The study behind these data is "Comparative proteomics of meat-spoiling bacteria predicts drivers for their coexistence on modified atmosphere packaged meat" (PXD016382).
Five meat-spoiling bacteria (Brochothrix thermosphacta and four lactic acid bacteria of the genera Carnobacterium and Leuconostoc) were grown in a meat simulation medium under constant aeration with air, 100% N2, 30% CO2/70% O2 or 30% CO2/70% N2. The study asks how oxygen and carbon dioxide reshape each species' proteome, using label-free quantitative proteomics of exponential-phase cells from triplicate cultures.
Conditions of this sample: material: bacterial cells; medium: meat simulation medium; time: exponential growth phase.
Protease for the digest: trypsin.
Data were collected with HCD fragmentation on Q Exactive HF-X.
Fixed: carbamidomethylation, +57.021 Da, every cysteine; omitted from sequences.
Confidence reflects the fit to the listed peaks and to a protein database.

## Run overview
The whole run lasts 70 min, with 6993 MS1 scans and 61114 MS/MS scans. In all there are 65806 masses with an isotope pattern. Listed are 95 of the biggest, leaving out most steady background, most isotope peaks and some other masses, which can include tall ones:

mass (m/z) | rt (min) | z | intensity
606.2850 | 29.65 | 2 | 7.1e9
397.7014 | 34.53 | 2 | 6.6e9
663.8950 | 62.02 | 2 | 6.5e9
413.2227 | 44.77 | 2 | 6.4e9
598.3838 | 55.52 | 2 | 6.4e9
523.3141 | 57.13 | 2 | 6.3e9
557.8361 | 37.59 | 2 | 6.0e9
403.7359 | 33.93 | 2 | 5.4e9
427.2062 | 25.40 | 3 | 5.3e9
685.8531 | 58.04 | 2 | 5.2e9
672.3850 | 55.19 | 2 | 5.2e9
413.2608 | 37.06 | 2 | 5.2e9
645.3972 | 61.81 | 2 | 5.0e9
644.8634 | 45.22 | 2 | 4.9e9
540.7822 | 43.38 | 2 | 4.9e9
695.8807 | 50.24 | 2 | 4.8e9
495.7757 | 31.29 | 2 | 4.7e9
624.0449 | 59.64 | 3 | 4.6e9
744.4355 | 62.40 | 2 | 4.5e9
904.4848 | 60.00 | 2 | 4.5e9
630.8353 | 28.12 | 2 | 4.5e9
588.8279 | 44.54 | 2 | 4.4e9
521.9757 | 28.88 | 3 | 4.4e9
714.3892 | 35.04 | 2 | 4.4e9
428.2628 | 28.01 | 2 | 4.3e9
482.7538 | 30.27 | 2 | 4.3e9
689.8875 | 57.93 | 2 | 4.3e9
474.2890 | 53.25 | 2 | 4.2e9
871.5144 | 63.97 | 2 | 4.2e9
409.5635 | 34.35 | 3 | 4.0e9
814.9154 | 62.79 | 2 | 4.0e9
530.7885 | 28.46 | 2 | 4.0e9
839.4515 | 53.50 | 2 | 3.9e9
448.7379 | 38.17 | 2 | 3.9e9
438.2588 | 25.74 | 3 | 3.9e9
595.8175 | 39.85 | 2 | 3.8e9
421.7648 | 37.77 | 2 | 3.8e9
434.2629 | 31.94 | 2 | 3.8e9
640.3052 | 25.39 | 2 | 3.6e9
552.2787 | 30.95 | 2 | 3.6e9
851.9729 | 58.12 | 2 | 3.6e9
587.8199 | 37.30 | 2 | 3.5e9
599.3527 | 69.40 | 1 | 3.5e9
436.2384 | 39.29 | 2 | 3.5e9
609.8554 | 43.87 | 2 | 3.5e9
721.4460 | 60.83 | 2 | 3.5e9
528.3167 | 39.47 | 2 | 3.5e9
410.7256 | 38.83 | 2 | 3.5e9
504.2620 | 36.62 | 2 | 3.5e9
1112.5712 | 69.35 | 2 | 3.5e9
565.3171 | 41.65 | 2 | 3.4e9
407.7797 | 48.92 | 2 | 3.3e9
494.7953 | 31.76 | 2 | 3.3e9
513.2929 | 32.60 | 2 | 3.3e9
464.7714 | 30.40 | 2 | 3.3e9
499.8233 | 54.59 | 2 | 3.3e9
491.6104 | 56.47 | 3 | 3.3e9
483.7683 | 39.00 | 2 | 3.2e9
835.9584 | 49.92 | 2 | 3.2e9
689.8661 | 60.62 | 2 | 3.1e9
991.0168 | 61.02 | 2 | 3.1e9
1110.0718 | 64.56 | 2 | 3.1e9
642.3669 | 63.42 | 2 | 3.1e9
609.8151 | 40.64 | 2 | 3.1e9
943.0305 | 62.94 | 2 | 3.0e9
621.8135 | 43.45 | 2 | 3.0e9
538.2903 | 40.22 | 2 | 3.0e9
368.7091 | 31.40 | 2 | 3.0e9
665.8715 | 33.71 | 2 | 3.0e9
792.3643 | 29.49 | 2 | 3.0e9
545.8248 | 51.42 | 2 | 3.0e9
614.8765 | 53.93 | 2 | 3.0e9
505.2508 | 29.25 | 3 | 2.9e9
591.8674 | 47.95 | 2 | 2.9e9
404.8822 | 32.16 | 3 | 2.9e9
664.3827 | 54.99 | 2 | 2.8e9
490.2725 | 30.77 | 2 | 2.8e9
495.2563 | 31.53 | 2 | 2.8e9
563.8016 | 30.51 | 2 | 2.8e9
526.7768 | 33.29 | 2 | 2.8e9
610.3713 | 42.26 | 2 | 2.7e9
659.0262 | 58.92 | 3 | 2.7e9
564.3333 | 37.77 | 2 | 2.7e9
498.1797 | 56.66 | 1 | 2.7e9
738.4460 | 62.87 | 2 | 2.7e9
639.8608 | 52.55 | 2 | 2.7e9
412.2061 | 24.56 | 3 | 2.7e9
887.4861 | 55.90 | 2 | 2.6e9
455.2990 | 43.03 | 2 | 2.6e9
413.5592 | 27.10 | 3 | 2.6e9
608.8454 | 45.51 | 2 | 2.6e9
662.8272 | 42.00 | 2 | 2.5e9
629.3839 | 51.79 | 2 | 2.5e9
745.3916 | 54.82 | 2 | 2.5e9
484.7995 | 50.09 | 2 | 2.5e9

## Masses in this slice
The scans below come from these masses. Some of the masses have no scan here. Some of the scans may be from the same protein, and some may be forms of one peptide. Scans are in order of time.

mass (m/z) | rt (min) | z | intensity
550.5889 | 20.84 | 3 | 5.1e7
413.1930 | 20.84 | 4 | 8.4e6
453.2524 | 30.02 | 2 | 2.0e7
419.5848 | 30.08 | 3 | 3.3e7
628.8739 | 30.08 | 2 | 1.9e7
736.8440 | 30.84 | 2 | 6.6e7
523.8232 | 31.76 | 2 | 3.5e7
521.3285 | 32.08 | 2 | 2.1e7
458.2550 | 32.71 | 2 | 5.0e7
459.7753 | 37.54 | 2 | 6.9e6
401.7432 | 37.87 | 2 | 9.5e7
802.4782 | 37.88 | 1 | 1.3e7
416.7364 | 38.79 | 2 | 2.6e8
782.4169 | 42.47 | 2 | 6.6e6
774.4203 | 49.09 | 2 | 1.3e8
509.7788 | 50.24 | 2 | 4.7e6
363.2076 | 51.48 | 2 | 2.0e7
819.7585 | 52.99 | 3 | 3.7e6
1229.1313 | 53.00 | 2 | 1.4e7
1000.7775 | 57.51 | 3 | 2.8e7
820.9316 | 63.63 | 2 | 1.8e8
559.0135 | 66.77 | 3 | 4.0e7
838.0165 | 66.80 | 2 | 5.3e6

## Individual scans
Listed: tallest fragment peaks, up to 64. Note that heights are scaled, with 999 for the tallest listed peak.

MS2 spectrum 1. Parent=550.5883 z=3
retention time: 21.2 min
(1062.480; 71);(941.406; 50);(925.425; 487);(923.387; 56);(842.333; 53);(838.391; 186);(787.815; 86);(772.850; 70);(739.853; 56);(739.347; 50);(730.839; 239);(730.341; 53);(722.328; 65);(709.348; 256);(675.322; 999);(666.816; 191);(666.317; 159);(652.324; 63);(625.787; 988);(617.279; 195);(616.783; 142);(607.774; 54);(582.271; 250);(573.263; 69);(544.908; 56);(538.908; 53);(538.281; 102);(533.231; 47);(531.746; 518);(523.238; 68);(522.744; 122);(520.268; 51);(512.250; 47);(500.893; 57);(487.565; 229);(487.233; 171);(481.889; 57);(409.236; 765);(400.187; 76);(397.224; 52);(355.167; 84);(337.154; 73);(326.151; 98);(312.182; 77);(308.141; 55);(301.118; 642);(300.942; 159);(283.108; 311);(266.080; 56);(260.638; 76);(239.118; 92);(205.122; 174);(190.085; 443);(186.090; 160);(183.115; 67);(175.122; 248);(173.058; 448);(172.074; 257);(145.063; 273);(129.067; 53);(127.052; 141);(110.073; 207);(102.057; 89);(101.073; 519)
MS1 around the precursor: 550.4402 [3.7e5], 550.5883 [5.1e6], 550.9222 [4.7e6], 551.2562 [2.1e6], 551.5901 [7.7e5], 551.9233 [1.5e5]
Matches:
  DGQVSTHSEGNEPHR, confident
Protein: RNA-binding protein KhpB (khpB, A0A7Z8CZI5)
Peaks accounted for: 101.073 -> Q immonium; 102.057 -> E immonium; 110.073 -> H immonium; 145.063 -> a2; 172.074 -> internal-GN; 173.058 -> b2; 175.122 -> y1; 186.090 -> internal-GQ; 205.122 -> y3^2; 239.118 -> internal-TH; 260.638 -> y4-18^2; 283.108 -> b3-18; 301.118 -> b3; 308.141 -> internal-STH-18; 312.182 -> y2; 326.151 -> internal-STH; 400.187 -> b4; 409.236 -> y3; 520.268 -> y4-18; 522.744 -> y9-18^2; 523.238 -> y9-17^2; 531.746 -> y9^2; 538.281 -> y4; 544.908 -> prec-17^3; 573.263 -> y10-18^2; 582.271 -> y10^2; 616.783 -> y11-18^2; 617.279 -> y11-17^2; 625.787 -> y11^2; 652.324 -> y5; 666.317 -> y12-18^2; 666.816 -> y12-18^2 iso1; 675.322 -> y12^2; 709.348 -> y6; 730.341 -> y13-18^2; 730.839 -> y13-17^2; 739.347 -> y13^2; 739.853 -> y13^2 iso1; 838.391 -> y7; 925.425 -> y8; 941.406 -> b9; 1062.480 -> y9

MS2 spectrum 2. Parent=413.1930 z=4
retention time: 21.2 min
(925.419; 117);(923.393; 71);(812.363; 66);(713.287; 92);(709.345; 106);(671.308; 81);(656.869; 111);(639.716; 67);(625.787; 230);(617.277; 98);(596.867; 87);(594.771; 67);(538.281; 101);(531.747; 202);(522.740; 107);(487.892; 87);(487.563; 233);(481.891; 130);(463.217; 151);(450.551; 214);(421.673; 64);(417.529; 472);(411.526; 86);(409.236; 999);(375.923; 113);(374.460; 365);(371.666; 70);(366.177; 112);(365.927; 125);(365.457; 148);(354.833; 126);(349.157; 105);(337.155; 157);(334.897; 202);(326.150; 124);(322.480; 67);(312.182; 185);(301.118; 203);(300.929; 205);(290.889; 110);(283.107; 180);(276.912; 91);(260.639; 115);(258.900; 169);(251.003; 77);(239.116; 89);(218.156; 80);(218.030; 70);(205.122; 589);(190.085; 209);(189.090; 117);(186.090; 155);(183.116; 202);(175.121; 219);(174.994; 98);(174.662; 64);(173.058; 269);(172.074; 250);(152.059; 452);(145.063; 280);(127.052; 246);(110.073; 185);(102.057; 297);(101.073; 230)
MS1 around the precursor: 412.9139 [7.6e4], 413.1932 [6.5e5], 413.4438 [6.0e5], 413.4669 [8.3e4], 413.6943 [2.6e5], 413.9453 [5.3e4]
Same neutral mass as scan 1, in a different charge state and at about the same time. The peaks in common include that scan's y2, y3, y3^2, y4, y6, y8, y9^2 and y11^2.
Matches:
  DGQVSTHSEGNEPHR, confident
Protein: RNA-binding protein KhpB (khpB, A0A7Z8CZI5)
Peaks accounted for: 101.073 -> Q immonium; 102.057 -> E immonium; 110.073 -> H immonium; 145.063 -> a2; 172.074 -> internal-GN; 173.058 -> b2; 175.121 -> y1; 186.090 -> internal-GQ; 189.090 -> internal-ST; 205.122 -> y3^2; 239.116 -> internal-TH; 260.639 -> y4-18^2; 283.107 -> b3-18; 301.118 -> b3; 312.182 -> y2; 326.150 -> internal-STH; 354.833 -> y9^3; 409.236 -> y3; 417.529 -> y11^3; 450.551 -> y12^3; 463.217 -> y8^2; 522.740 -> y9-18^2; 531.747 -> y9^2; 538.281 -> y4; 617.277 -> y11-17^2; 625.787 -> y11^2; 709.345 -> y6; 812.363 -> b8; 923.393 -> b9-18; 925.419 -> y8

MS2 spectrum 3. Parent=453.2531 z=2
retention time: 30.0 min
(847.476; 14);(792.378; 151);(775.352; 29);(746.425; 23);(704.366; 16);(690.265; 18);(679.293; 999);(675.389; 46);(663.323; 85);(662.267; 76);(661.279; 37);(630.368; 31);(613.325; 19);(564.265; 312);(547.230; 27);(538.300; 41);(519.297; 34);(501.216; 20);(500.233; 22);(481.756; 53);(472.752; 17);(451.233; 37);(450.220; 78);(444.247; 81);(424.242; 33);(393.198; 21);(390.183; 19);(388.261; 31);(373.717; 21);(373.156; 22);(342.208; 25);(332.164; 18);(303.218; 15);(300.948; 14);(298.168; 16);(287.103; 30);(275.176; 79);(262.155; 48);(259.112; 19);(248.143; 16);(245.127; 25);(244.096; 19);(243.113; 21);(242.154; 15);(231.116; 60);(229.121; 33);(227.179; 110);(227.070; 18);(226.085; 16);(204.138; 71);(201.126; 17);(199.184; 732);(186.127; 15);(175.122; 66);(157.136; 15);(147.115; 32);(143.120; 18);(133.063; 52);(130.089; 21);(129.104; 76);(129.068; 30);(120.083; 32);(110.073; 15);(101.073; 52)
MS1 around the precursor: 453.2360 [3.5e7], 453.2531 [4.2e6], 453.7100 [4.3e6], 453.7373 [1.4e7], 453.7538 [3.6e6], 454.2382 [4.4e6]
Matches:
  QFNQIAGK, fairly confident
Protein: Thiol peroxidase (tpx, A0AAW8R965)
Peaks accounted for: 101.073 -> a1; 120.083 -> F immonium; 129.104 -> y1-18; 130.089 -> y1-17; 147.115 -> y1; 186.127 -> y2-18; 204.138 -> y2; 248.143 -> a2; 259.112 -> b2-17; 275.176 -> y3; 373.156 -> b3-17; 388.261 -> y4; 390.183 -> b3; 444.247 -> prec-18^2; 500.233 -> b4-18; 501.216 -> b4-17; 613.325 -> b5-18; 630.368 -> y6

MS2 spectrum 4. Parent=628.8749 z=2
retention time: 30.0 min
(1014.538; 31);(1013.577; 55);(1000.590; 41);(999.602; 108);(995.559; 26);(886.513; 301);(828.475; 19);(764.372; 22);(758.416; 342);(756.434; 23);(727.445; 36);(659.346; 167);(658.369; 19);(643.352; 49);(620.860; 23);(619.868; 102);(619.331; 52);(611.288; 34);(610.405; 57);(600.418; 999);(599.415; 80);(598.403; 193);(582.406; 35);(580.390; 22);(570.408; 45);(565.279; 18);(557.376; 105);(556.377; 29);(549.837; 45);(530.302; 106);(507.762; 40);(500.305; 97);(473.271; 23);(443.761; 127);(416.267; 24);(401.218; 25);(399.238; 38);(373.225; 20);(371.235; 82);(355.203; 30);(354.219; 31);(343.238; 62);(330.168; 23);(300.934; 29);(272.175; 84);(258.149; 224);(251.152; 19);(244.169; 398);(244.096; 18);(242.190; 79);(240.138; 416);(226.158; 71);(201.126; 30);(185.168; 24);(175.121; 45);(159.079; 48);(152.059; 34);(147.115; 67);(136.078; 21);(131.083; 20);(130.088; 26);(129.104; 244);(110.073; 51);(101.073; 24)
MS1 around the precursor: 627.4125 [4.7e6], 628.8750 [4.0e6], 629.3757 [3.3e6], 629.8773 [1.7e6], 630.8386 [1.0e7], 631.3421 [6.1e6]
Matches:
  GTVIKVEGTQPK, confident
Protein: Thiol peroxidase (tpx, A0AAW8R965)
Peaks accounted for: 101.073 -> Q immonium; 129.104 -> y1-18; 130.088 -> y1-17; 131.083 -> a2; 147.115 -> y1; 159.079 -> b2; 201.126 -> internal-TV; 226.158 -> y2-18; 240.138 -> b3-18; 242.190 -> internal-IK; 244.169 -> y2; 258.149 -> b3; 343.238 -> a4; 354.219 -> y3-18; 355.203 -> y3-17; 371.235 -> b4; 443.761 -> y8^2; 500.305 -> y9^2; 530.302 -> y5; 549.837 -> y10^2; 570.408 -> a6; 580.390 -> b6-18; 598.403 -> b6; 619.868 -> prec-18^2; 659.346 -> y6; 727.445 -> b7; 758.416 -> y7; 886.513 -> y8; 995.559 -> b10-18; 999.602 -> y9; 1013.577 -> b10

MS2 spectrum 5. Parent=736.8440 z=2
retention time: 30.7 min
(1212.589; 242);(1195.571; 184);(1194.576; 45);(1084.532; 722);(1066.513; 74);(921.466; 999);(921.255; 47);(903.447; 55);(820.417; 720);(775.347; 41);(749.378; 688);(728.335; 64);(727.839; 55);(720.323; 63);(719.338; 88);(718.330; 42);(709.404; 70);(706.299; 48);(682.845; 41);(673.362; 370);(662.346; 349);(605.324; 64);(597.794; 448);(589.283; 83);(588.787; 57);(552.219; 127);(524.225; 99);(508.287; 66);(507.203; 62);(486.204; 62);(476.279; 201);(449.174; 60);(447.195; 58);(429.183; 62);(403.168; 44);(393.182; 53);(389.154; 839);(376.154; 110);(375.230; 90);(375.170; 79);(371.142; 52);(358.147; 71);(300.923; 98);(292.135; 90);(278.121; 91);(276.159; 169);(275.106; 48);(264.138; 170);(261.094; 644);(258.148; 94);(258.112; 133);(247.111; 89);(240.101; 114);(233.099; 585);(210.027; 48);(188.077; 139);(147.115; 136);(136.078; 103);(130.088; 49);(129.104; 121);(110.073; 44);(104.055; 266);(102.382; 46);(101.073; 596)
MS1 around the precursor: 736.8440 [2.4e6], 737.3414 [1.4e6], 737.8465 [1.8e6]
Matches:
  MEQYTASGETVEK, confident
Protein: RNA-binding protein KhpB (khpB, A0A7Z8CZI5)
Peaks accounted for: 101.073 -> Q immonium; 104.055 -> M immonium; 129.104 -> y1-18; 130.088 -> y1-17; 136.078 -> Y immonium; 147.115 -> y1; 233.099 -> a2; 240.101 -> internal-EQ-18; 258.112 -> internal-EQ; 258.148 -> y2-18; 261.094 -> b2; 264.138 -> internal-QY-28; 276.159 -> y2; 292.135 -> internal-QY; 371.142 -> b3-18; 375.170 -> internal-QYT-18; 375.230 -> y3; 389.154 -> b3; 393.182 -> internal-QYT; 476.279 -> y4; 524.225 -> a4; 552.219 -> b4; 597.794 -> y11-18^2; 605.324 -> y5; 662.346 -> y6; 706.299 -> b6-18; 727.839 -> prec-18^2; 728.335 -> prec-17^2; 749.378 -> y7; 820.417 -> y8; 903.447 -> y9-18; 921.466 -> y9; 1066.513 -> y10-18; 1084.532 -> y10; 1194.576 -> y11-18; 1195.571 -> y11-17; 1212.589 -> y11

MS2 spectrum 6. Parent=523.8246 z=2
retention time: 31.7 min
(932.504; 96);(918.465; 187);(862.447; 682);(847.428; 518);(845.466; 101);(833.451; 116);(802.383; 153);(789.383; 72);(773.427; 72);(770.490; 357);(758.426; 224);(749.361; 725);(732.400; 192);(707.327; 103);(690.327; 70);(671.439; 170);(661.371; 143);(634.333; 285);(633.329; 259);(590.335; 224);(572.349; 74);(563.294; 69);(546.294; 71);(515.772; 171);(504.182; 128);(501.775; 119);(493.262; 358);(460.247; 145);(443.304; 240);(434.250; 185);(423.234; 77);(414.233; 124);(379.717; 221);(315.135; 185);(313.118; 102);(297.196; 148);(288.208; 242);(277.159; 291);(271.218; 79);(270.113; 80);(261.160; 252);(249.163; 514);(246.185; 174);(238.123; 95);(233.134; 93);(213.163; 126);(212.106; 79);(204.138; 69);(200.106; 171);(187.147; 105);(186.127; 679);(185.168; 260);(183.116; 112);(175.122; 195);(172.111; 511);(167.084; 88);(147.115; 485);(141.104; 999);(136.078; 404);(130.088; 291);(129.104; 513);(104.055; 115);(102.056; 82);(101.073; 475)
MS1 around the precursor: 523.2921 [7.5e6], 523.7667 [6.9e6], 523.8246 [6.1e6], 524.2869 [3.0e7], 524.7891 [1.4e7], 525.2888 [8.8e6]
Matches:
  YLVVEPAKK, leaning
Protein: RNA-binding protein KhpB (khpB, A0A7Z8CZI5), if the peptide is right
Peaks accounted for: 102.056 -> E immonium; 129.104 -> y1-18; 130.088 -> y1-17; 136.078 -> Y immonium; 147.115 -> y1; 249.163 -> a2; 277.159 -> b2; 443.304 -> y4; 572.349 -> y5; 770.490 -> y7
Probable second peptide in the scan: LSSPATLNSR/2 at m/z 523.29, with 175.122 -> y1; 590.335 -> y5; 661.371 -> y6; 758.426 -> y7; 845.466 -> y8

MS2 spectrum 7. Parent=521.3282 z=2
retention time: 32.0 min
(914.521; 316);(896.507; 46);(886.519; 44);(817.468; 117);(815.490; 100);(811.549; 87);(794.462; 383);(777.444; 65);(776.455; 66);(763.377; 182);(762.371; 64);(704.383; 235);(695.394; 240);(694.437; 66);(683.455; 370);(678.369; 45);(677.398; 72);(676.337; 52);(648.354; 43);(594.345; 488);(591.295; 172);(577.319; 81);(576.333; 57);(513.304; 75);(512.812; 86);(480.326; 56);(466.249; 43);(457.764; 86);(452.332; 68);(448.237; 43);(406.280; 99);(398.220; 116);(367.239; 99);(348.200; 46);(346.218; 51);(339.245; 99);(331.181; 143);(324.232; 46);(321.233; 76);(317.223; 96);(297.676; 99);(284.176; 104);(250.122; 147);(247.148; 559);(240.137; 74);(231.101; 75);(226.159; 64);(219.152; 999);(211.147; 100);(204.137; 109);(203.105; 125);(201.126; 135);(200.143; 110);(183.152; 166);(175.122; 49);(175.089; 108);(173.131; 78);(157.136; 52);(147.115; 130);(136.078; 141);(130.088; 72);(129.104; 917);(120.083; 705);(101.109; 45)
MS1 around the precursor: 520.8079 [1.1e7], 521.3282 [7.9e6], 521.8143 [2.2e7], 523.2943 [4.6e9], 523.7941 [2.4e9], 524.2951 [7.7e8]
Matches:
  TEKPGLVIGK, fairly confident
Protein: RNA-binding protein KhpB (khpB, A0A7Z8CZI5)
Peaks accounted for: 101.109 -> K immonium; 129.104 -> y1-18; 130.088 -> y1-17; 147.115 -> y1; 203.105 -> a2; 204.137 -> y2; 231.101 -> b2; 317.223 -> y3; 406.280 -> y8^2; 512.812 -> prec-17^2; 683.455 -> y7; 811.549 -> y8
Probable second peptide in the scan: FVVTPVNHK/2 at m/z 520.81, with 247.148 -> b2; 284.176 -> y2; 346.218 -> b3; 398.220 -> y3; 594.345 -> y5; 695.394 -> y6; 794.462 -> y7

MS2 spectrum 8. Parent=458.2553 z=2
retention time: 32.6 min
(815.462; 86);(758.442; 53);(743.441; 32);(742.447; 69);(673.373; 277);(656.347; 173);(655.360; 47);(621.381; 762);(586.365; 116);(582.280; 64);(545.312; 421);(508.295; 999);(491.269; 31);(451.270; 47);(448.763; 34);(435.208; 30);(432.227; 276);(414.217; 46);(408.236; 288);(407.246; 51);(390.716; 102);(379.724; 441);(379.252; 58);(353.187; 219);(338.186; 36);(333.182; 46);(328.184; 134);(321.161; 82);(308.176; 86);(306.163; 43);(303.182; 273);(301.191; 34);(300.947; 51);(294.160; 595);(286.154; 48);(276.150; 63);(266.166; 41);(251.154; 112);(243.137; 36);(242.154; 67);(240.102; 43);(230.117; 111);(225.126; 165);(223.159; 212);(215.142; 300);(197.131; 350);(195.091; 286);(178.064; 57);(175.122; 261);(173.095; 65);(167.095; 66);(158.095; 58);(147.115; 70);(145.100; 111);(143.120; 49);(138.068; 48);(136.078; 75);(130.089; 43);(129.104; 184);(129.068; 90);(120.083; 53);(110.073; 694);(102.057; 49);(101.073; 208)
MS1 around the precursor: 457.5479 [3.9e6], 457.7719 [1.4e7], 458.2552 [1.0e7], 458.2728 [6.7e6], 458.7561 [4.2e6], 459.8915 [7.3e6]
Matches:
  EIQLEQR, confident
Protein: RNA-binding protein KhpB (khpB, A0A7Z8CZI5)
Peaks accounted for: 101.073 -> Q immonium; 102.057 -> a1; 158.095 -> y1-17; 175.122 -> y1; 215.142 -> a2; 225.126 -> b2-18; 243.137 -> b2; 286.154 -> y2-17; 303.182 -> y2; 328.184 -> y5-18^2; 353.187 -> b3-18; 414.217 -> y3-18; 432.227 -> y3; 545.312 -> y4; 655.360 -> y5-18; 656.347 -> y5-17; 673.373 -> y5
Probable second peptide in the scan: VGHIGLYR/2 at m/z 457.77, with 294.160 -> b3; 338.186 -> y2; 407.246 -> b4; 451.270 -> y3; 508.295 -> y4; 621.381 -> y5; 758.442 -> y6; 815.462 -> y7

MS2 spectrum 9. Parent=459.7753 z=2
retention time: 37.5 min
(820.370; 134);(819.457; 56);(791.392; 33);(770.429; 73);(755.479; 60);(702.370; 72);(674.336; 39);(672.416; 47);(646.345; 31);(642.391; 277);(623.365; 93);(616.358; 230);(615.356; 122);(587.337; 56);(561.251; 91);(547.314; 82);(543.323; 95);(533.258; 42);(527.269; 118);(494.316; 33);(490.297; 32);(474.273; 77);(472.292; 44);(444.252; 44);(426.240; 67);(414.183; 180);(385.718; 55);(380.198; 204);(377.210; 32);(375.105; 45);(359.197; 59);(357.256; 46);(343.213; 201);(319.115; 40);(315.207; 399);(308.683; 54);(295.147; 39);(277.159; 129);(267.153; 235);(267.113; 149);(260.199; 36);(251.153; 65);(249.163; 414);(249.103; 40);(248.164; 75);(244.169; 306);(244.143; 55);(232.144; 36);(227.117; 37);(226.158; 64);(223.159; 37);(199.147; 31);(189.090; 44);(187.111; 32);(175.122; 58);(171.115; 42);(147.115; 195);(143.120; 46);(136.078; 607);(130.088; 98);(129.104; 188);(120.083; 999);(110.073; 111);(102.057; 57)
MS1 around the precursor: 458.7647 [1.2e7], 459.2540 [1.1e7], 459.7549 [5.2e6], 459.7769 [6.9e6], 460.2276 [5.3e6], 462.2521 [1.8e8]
Matches:
  YLVVEPAK, confident
Protein: RNA-binding protein KhpB (khpB, A0A7Z8CZI5)
Peaks accounted for: 102.057 -> E immonium; 129.104 -> y1-18; 130.088 -> y1-17; 136.078 -> Y immonium; 147.115 -> y1; 249.163 -> a2; 277.159 -> b2; 315.207 -> y3; 426.240 -> y4-18; 444.252 -> y4; 543.323 -> y5; 642.391 -> y6; 755.479 -> y7
Probable second peptide in the scan: FFEHIPK/2 at m/z 459.25, with 244.169 -> y2; 295.147 -> b2; 357.256 -> y3; 494.316 -> y4; 561.251 -> b4; 623.365 -> y5; 674.336 -> b5; 770.429 -> y6

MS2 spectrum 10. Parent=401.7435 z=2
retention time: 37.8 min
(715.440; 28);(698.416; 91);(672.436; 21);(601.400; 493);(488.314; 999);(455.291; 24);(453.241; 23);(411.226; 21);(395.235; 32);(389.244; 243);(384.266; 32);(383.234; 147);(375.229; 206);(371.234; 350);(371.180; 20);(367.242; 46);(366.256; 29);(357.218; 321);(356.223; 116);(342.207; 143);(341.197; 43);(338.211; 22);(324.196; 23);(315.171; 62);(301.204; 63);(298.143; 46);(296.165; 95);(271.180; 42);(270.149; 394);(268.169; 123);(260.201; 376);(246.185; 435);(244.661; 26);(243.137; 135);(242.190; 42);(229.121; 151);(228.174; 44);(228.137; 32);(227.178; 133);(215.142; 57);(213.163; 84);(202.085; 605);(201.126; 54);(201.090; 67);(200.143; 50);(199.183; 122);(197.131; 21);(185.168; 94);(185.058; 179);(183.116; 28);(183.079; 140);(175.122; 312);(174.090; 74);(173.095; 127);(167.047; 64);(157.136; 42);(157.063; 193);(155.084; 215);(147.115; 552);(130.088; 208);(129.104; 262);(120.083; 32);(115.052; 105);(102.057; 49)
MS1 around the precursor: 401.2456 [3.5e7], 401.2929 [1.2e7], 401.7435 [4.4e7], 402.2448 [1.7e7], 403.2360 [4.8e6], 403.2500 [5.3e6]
Matches:
  EAIVEIK as its M+1 isotope, fairly confident
  SNILEVK, doubtful
Another sequence also explains some of the peaks.
Protein: RNA-binding protein KhpB (khpB, A0A7Z8CZI5)
Peaks accounted for under the best match: 102.057 -> a1; 129.104 -> y1-18; 130.088 -> y1-17; 147.115 -> y1; 173.095 -> a2; 183.079 -> b2-18; 185.168 -> internal-IV-28; 201.090 -> b2; 201.126 -> internal-VE-28; 213.163 -> internal-IV; 215.142 -> internal-EI-28; 229.121 -> internal-VE; 242.190 -> y2-18; 243.137 -> internal-EI; 244.661 -> y4^2; 260.201 -> y2; 296.165 -> b3-18; 301.204 -> y5^2; 324.196 -> internal-IVE-18; 342.207 -> internal-IVE; 371.234 -> y3-18; 389.244 -> y3; 395.235 -> b4-18; 455.291 -> internal-IVEI; 488.314 -> y4; 601.400 -> y5; 672.436 -> y6

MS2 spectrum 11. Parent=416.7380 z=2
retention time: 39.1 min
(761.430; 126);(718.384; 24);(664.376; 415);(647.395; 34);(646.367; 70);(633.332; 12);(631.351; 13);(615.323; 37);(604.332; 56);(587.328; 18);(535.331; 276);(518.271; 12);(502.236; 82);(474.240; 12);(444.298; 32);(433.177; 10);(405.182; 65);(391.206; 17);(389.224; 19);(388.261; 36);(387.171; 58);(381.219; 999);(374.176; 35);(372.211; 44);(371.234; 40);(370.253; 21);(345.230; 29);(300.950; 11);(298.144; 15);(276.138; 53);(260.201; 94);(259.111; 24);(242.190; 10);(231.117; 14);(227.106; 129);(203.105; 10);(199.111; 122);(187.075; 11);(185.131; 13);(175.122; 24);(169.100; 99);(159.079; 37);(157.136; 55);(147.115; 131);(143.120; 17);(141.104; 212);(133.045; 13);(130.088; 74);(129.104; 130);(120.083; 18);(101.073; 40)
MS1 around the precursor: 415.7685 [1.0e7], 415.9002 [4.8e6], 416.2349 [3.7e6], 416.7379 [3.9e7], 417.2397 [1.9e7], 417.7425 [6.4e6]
Matches:
  APEFQLK, confident
Protein: a variant or close relative of Thiol peroxidase (tpx, A0AAW8R965)
Peaks accounted for: 101.073 -> Q immonium; 120.083 -> F immonium; 129.104 -> y1-18; 130.088 -> y1-17; 141.104 -> a2; 147.115 -> y1; 169.100 -> b2; 199.111 -> internal-PE-28; 227.106 -> internal-PE; 242.190 -> y2-18; 260.201 -> y2; 276.138 -> internal-FQ; 298.144 -> b3; 370.253 -> y3-18; 371.234 -> y3-17; 372.211 -> y6-18^2; 374.176 -> internal-PEF; 381.219 -> y6^2; 387.171 -> internal-EFQ-18; 388.261 -> y3; 389.224 -> internal-FQL; 405.182 -> internal-EFQ; 502.236 -> internal-PEFQ; 518.271 -> internal-EFQL; 535.331 -> y4; 615.323 -> internal-PEFQL; 646.367 -> y5-18; 664.376 -> y5; 761.430 -> y6

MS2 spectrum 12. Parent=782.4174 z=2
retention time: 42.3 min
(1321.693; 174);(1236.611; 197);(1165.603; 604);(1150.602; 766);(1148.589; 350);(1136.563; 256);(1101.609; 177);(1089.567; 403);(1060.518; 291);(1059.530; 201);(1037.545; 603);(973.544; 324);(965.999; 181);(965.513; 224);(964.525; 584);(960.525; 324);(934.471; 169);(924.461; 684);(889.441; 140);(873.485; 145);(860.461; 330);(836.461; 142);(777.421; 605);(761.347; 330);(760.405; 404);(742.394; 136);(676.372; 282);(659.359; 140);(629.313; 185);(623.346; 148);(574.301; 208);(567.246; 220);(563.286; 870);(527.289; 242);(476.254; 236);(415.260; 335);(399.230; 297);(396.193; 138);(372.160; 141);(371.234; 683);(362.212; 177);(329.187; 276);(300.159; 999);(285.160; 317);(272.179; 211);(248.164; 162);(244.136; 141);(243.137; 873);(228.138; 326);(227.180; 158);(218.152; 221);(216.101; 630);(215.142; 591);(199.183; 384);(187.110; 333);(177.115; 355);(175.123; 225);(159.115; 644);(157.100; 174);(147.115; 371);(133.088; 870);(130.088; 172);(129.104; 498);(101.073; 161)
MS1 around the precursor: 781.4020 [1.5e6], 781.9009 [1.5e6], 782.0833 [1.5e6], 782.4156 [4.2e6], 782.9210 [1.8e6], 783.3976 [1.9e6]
Matches:
  LEGVQLM[Oxidation]TISNNTK, confident
Protein: Thiol peroxidase (tpx, A0AAW8R965)
Peaks accounted for: 101.073 -> Q immonium; 129.104 -> y1-18; 130.088 -> y1-17; 147.115 -> y1; 215.142 -> a2; 243.137 -> b2; 248.164 -> y2; 285.160 -> internal-GVQ; 300.159 -> b3; 362.212 -> y3; 371.234 -> a4; 399.230 -> b4; 476.254 -> y4; 527.289 -> b5; 563.286 -> y5; 574.301 -> y10-18^2; 623.346 -> b6-17; 676.372 -> y6; 777.421 -> y7; 860.461 -> y8-64; 924.461 -> y8; 973.544 -> y9-64; 1037.545 -> y9; 1101.609 -> y10-64; 1165.603 -> y10; 1321.693 -> y12

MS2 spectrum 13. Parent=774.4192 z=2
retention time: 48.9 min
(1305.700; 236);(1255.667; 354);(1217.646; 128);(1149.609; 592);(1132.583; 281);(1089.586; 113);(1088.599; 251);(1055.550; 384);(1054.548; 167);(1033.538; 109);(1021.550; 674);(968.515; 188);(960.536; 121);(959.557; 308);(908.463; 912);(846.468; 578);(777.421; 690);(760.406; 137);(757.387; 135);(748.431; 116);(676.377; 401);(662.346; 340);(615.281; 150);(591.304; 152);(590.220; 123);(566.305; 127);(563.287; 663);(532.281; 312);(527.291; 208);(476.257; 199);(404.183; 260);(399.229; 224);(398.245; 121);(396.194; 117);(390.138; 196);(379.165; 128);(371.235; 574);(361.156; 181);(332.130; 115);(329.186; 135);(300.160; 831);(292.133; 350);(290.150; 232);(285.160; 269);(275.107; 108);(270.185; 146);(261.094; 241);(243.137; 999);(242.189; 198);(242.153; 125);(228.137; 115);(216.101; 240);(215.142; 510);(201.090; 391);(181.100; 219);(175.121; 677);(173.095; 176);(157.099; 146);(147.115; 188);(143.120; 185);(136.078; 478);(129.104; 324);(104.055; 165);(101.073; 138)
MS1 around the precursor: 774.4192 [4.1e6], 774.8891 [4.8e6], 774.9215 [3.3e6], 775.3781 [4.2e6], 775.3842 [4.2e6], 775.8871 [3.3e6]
Relative to scan 12, the neutral mass is about 16.00 Da lighter. Recurring here: scan 12's b3, b4, b5, y1, y4, y5, y6 and y7. Moved by the same mass: that scan's y8 to 908.463, y9 to 1021.550, y10 to 1149.609, y12 to 1305.700.
Matches:
  LEGVQLMTISNNTK, confident
Protein: Thiol peroxidase (tpx, A0AAW8R965)
Peaks accounted for: 101.073 -> Q immonium; 104.055 -> M immonium; 129.104 -> y1-18; 147.115 -> y1; 157.099 -> internal-GV; 215.142 -> a2; 216.101 -> internal-NT; 228.137 -> internal-VQ; 242.153 -> internal-QL; 243.137 -> b2; 285.160 -> internal-GVQ; 300.160 -> b3; 371.235 -> a4; 398.245 -> internal-GVQL; 399.229 -> b4; 476.257 -> y4; 527.291 -> b5; 563.287 -> y5; 566.305 -> y10-18^2; 676.377 -> y6; 777.421 -> y7; 908.463 -> y8; 1021.550 -> y9; 1055.550 -> b10-17; 1132.583 -> y10-17; 1149.609 -> y10; 1305.700 -> y12
Probable second peptide in the scan: AEMEEIALADETVK/2 at m/z 774.89, with 201.090 -> b2; 332.130 -> b3; 590.220 -> b5; 591.304 -> y5; 662.346 -> y6; 846.468 -> y8; 959.557 -> y9; 1088.599 -> y10; 1217.646 -> y11

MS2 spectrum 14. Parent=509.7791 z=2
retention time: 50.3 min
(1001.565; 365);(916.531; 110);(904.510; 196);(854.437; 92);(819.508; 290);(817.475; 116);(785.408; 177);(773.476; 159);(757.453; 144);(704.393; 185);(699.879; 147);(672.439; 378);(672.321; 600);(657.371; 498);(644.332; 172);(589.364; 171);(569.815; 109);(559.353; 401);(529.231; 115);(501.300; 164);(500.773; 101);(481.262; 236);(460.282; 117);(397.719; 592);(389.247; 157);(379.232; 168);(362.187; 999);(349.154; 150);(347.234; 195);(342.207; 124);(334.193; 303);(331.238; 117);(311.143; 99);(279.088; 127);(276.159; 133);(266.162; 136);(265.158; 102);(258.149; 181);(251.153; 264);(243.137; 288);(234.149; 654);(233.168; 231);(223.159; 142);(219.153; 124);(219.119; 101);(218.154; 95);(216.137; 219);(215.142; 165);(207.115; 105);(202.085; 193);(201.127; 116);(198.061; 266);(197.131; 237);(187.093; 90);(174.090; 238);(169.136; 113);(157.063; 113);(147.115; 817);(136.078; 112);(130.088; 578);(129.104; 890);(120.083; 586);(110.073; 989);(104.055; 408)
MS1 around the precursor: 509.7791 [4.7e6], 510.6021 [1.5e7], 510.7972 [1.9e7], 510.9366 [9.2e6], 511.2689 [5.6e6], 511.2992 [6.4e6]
Matches:
  [Gln->pyro-Glu]-QIHFYLSK, fairly confident
  [Gln->pyro-Glu]-QIHFYISK, doubtful
I/L variants: identical fragment masses.
Protein: RNA-binding protein KhpB (khpB, A0A7Z8CZI5)
Peaks accounted for under the best match: 110.073 -> H immonium; 120.083 -> F immonium; 129.104 -> y1-18; 130.088 -> y1-17; 136.078 -> Y immonium; 147.115 -> y1; 197.131 -> a2; 201.127 -> internal-LS; 207.115 -> b2-18; 216.137 -> y2-18; 223.159 -> internal-IH-28; 234.149 -> y2; 251.153 -> internal-IH; 311.143 -> internal-FY; 334.193 -> a3; 347.234 -> y3; 362.187 -> b3; 397.719 -> y6^2; 500.773 -> prec-18^2; 644.332 -> a5; 657.371 -> y5; 672.321 -> b5; 785.408 -> b6; 854.437 -> b7-18
Probable second peptide in the scan: MM[Oxidation]LHPSIDSLLEK/3 at m/z 510.60, with 276.159 -> y2; 279.088 -> b2; 389.247 -> y3; 529.231 -> b4; 589.364 -> y5; 704.393 -> y6; 817.475 -> y7; 904.510 -> y8; 1001.565 -> y9

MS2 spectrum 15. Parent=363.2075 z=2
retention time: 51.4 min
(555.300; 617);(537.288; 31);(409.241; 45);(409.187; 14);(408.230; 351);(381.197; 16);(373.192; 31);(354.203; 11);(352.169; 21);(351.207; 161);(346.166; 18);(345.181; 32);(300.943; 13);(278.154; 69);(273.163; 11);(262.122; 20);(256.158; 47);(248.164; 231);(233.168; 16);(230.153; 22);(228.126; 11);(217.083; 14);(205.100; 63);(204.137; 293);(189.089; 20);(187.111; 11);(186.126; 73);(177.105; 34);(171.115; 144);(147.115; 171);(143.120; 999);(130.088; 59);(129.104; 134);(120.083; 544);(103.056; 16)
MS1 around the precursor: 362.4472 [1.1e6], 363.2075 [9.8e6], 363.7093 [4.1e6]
Matches:
  GLFGFGK, leaning
  GIFGFGK, doubtful
I/L variants: identical fragment masses.
Protein: RNA-binding protein KhpB (khpB, A0A7Z8CZI5)
Peaks accounted for under the best match: 120.083 -> F immonium; 129.104 -> y1-18; 130.088 -> y1-17; 143.120 -> a2; 147.115 -> y1; 171.115 -> b2; 177.105 -> internal-FG-28; 186.126 -> y2-18; 187.111 -> y2-17; 204.137 -> y2; 205.100 -> internal-FG; 262.122 -> internal-GFG; 278.154 -> y5^2; 351.207 -> y3; 352.169 -> internal-FGF; 354.203 -> prec-18^2; 408.230 -> y4; 555.300 -> y5

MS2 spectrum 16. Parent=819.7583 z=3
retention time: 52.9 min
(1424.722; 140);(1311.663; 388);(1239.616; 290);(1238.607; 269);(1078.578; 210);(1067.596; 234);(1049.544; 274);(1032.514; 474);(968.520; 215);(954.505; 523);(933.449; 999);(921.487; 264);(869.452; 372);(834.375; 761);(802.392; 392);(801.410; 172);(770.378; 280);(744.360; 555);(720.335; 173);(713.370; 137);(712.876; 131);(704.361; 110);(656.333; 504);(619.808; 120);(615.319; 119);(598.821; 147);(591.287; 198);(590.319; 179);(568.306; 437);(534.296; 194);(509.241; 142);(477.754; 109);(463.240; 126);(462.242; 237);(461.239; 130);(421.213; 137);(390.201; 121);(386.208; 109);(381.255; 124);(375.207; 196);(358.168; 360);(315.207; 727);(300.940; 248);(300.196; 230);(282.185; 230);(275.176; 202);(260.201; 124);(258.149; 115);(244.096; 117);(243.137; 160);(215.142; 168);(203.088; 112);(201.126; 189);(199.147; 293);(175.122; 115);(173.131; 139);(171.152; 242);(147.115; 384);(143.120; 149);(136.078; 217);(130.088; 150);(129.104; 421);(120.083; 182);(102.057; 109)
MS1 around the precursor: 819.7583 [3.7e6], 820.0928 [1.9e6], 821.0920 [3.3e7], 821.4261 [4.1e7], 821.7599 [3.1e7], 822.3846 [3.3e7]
Matches:
  KQETQEPLLEDLVVNEEM[Oxidation]PAK as its M+1 isotope, confident
Protein: RNA-binding protein KhpB (khpB, A0A7Z8CZI5)
Peaks accounted for: 102.057 -> E immonium; 129.104 -> y1-18; 130.088 -> y1-17; 147.115 -> y1; 171.152 -> internal-VV-28; 199.147 -> internal-VV; 201.126 -> y2-17; 215.142 -> internal-LE-28; 243.137 -> internal-LE; 244.096 -> internal-NE; 315.207 -> y3; 358.168 -> internal-LED; 386.208 -> b3; 421.213 -> b7^2; 462.242 -> y4; 477.754 -> b8^2; 534.296 -> b9^2; 568.306 -> internal-PLLED; 591.287 -> y5; 598.821 -> b10^2; 615.319 -> b5; 656.333 -> b11^2; 704.361 -> b12-17^2; 712.876 -> b12^2; 720.335 -> y6; 744.360 -> b6; 770.378 -> y7-64; 834.375 -> y7; 869.452 -> y8-64; 921.487 -> y16^2; 933.449 -> y8; 954.505 -> b8; 968.520 -> y9-64; 1032.514 -> y9; 1067.596 -> b9; 1311.663 -> b11

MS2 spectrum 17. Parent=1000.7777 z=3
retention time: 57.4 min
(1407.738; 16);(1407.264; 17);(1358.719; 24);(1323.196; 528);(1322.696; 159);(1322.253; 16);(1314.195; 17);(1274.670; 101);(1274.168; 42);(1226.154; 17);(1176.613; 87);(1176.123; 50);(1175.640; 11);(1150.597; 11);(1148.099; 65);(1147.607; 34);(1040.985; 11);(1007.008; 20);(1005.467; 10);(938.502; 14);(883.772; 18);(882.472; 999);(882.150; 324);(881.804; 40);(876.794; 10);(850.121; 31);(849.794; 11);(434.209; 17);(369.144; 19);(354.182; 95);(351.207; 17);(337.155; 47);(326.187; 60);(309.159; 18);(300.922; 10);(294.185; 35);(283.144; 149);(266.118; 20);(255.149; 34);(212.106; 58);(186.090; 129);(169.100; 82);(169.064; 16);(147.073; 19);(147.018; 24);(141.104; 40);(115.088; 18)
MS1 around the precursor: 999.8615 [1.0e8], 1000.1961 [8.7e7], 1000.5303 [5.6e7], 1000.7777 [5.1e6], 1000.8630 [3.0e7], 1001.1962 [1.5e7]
Matches: no reliable match

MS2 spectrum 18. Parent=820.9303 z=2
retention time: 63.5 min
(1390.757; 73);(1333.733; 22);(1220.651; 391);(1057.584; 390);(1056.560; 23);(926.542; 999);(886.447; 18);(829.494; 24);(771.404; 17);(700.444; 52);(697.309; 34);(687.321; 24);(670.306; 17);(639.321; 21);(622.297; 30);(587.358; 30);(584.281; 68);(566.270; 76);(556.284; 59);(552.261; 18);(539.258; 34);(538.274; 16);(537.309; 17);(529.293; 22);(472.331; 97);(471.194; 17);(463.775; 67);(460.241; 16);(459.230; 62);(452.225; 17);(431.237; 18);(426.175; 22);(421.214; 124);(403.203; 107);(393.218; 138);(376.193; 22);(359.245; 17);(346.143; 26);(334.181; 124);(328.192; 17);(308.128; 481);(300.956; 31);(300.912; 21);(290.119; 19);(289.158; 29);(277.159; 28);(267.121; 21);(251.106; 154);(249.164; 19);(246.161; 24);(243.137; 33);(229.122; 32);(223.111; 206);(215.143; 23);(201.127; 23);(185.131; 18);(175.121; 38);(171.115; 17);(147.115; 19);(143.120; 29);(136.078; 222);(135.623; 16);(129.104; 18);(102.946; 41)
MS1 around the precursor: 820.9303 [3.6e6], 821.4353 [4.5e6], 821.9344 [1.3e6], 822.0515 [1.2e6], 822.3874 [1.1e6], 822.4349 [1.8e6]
Matches:
  SYGLYMPELDLLAR, confident
Protein: Thiol peroxidase (tpx, A0AAW8R965)
Peaks accounted for: 136.078 -> Y immonium; 143.120 -> internal-GL-28; 171.115 -> internal-GL; 175.121 -> y1; 185.131 -> internal-LA; 201.127 -> internal-LD-28; 215.143 -> internal-EL-28; 223.111 -> a2; 229.122 -> internal-LD; 243.137 -> internal-EL; 246.161 -> y2; 249.164 -> internal-LY-28; 251.106 -> b2; 277.159 -> internal-LY; 290.119 -> b3-18; 308.128 -> b3; 334.181 -> internal-YGL; 359.245 -> y3; 393.218 -> a4; 403.203 -> b4-18; 421.214 -> b4; 463.775 -> y8^2; 472.331 -> y4; 529.293 -> y9^2; 556.284 -> a5; 566.270 -> b5-18; 584.281 -> b5; 587.358 -> y5; 697.309 -> b6-18; 700.444 -> y6; 829.494 -> y7; 926.542 -> y8; 1057.584 -> y9; 1220.651 -> y10; 1333.733 -> y11; 1390.757 -> y12

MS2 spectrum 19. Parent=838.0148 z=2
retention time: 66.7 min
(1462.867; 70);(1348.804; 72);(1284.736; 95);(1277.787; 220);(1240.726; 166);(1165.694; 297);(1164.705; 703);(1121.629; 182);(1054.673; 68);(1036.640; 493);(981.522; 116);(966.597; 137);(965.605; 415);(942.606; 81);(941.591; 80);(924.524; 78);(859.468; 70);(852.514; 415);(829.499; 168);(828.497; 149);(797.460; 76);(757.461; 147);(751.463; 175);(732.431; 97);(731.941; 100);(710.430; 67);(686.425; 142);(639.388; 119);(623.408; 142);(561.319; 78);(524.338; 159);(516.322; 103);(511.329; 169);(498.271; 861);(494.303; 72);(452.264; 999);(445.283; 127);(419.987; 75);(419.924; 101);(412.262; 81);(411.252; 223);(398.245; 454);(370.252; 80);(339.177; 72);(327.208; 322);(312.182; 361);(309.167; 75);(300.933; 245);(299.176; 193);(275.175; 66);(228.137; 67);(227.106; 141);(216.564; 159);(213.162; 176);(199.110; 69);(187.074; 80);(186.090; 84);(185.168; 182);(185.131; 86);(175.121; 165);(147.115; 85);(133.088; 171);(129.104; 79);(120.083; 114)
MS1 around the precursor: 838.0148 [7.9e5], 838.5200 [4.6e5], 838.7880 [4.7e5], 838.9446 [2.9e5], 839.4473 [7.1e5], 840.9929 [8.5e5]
Matches:
  VLNALQALTQVLVHR, confident
Protein: RNA-binding protein KhpB (khpB, A0A7Z8CZI5)
Peaks accounted for: 175.121 -> y1; 185.131 -> internal-AL; 185.168 -> a2; 186.090 -> internal-NA; 213.162 -> b2; 228.137 -> internal-LN; 299.176 -> internal-LNA; 312.182 -> y2; 327.208 -> b3; 370.252 -> a4; 398.245 -> b4; 411.252 -> y3; 412.262 -> internal-LNAL; 494.303 -> b5-17; 511.329 -> b5; 524.338 -> y4; 623.408 -> y5; 639.388 -> b6; 710.430 -> b7; 731.941 -> y13^2; 751.463 -> y6; 829.499 -> prec-17^2; 852.514 -> y7; 965.605 -> y8; 1036.640 -> y9; 1164.705 -> y10; 1277.787 -> y11; 1462.867 -> y13

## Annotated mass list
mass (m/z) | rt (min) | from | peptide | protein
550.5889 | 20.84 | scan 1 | DGQVSTHSEGNEPHR | khpB
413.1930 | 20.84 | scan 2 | DGQVSTHSEGNEPHR | khpB
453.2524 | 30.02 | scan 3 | QFNQIAGK | tpx
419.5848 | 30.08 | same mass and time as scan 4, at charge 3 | GTVIKVEGTQPK | tpx
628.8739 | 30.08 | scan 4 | GTVIKVEGTQPK | tpx
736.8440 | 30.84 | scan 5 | MEQYTASGETVEK | khpB
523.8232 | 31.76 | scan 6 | YLVVEPAKK (uncertain) | khpB, if the peptide is right
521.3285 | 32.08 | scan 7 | TEKPGLVIGK | khpB
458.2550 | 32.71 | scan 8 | EIQLEQR | khpB
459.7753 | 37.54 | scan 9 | YLVVEPAK | khpB
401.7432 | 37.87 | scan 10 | EAIVEIK as its M+1 isotope | khpB
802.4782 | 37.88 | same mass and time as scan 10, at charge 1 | EAIVEIK as its M+1 isotope | khpB
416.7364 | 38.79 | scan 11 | APEFQLK | a variant or close relative of tpx
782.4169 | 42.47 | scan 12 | LEGVQLM[Oxidation]TISNNTK | tpx
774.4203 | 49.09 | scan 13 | LEGVQLMTISNNTK | tpx
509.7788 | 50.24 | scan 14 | [Gln->pyro-Glu]-QIHFYLSK | khpB
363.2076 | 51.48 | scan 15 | GLFGFGK (I or L uncertain) | khpB
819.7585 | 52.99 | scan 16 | KQETQEPLLEDLVVNEEM[Oxidation]PAK as its M+1 isotope | khpB
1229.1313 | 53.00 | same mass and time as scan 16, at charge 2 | KQETQEPLLEDLVVNEEM[Oxidation]PAK as its M+1 isotope | khpB
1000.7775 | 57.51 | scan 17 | unlabelled | -
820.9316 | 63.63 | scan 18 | SYGLYMPELDLLAR | tpx
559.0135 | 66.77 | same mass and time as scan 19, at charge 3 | VLNALQALTQVLVHR | khpB
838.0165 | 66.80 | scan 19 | VLNALQALTQVLVHR | khpB

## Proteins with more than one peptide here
- Scans 1, 2, 5, 7, 8, 9, 10, 14, 15, 16 and 19: 10 peptides of RNA-binding protein KhpB (khpB, A0A7Z8CZI5). These scans cover residues 1-13, 40-46, 48-54, 61-88, 129-138, 142-156 and 209-239 of its 242 residues. Scan 6 may belong here too.
- Scans 3, 4, 11, 12, 13 and 18: 5 peptides of Thiol peroxidase (tpx, A0AAW8R965) or of its close relatives.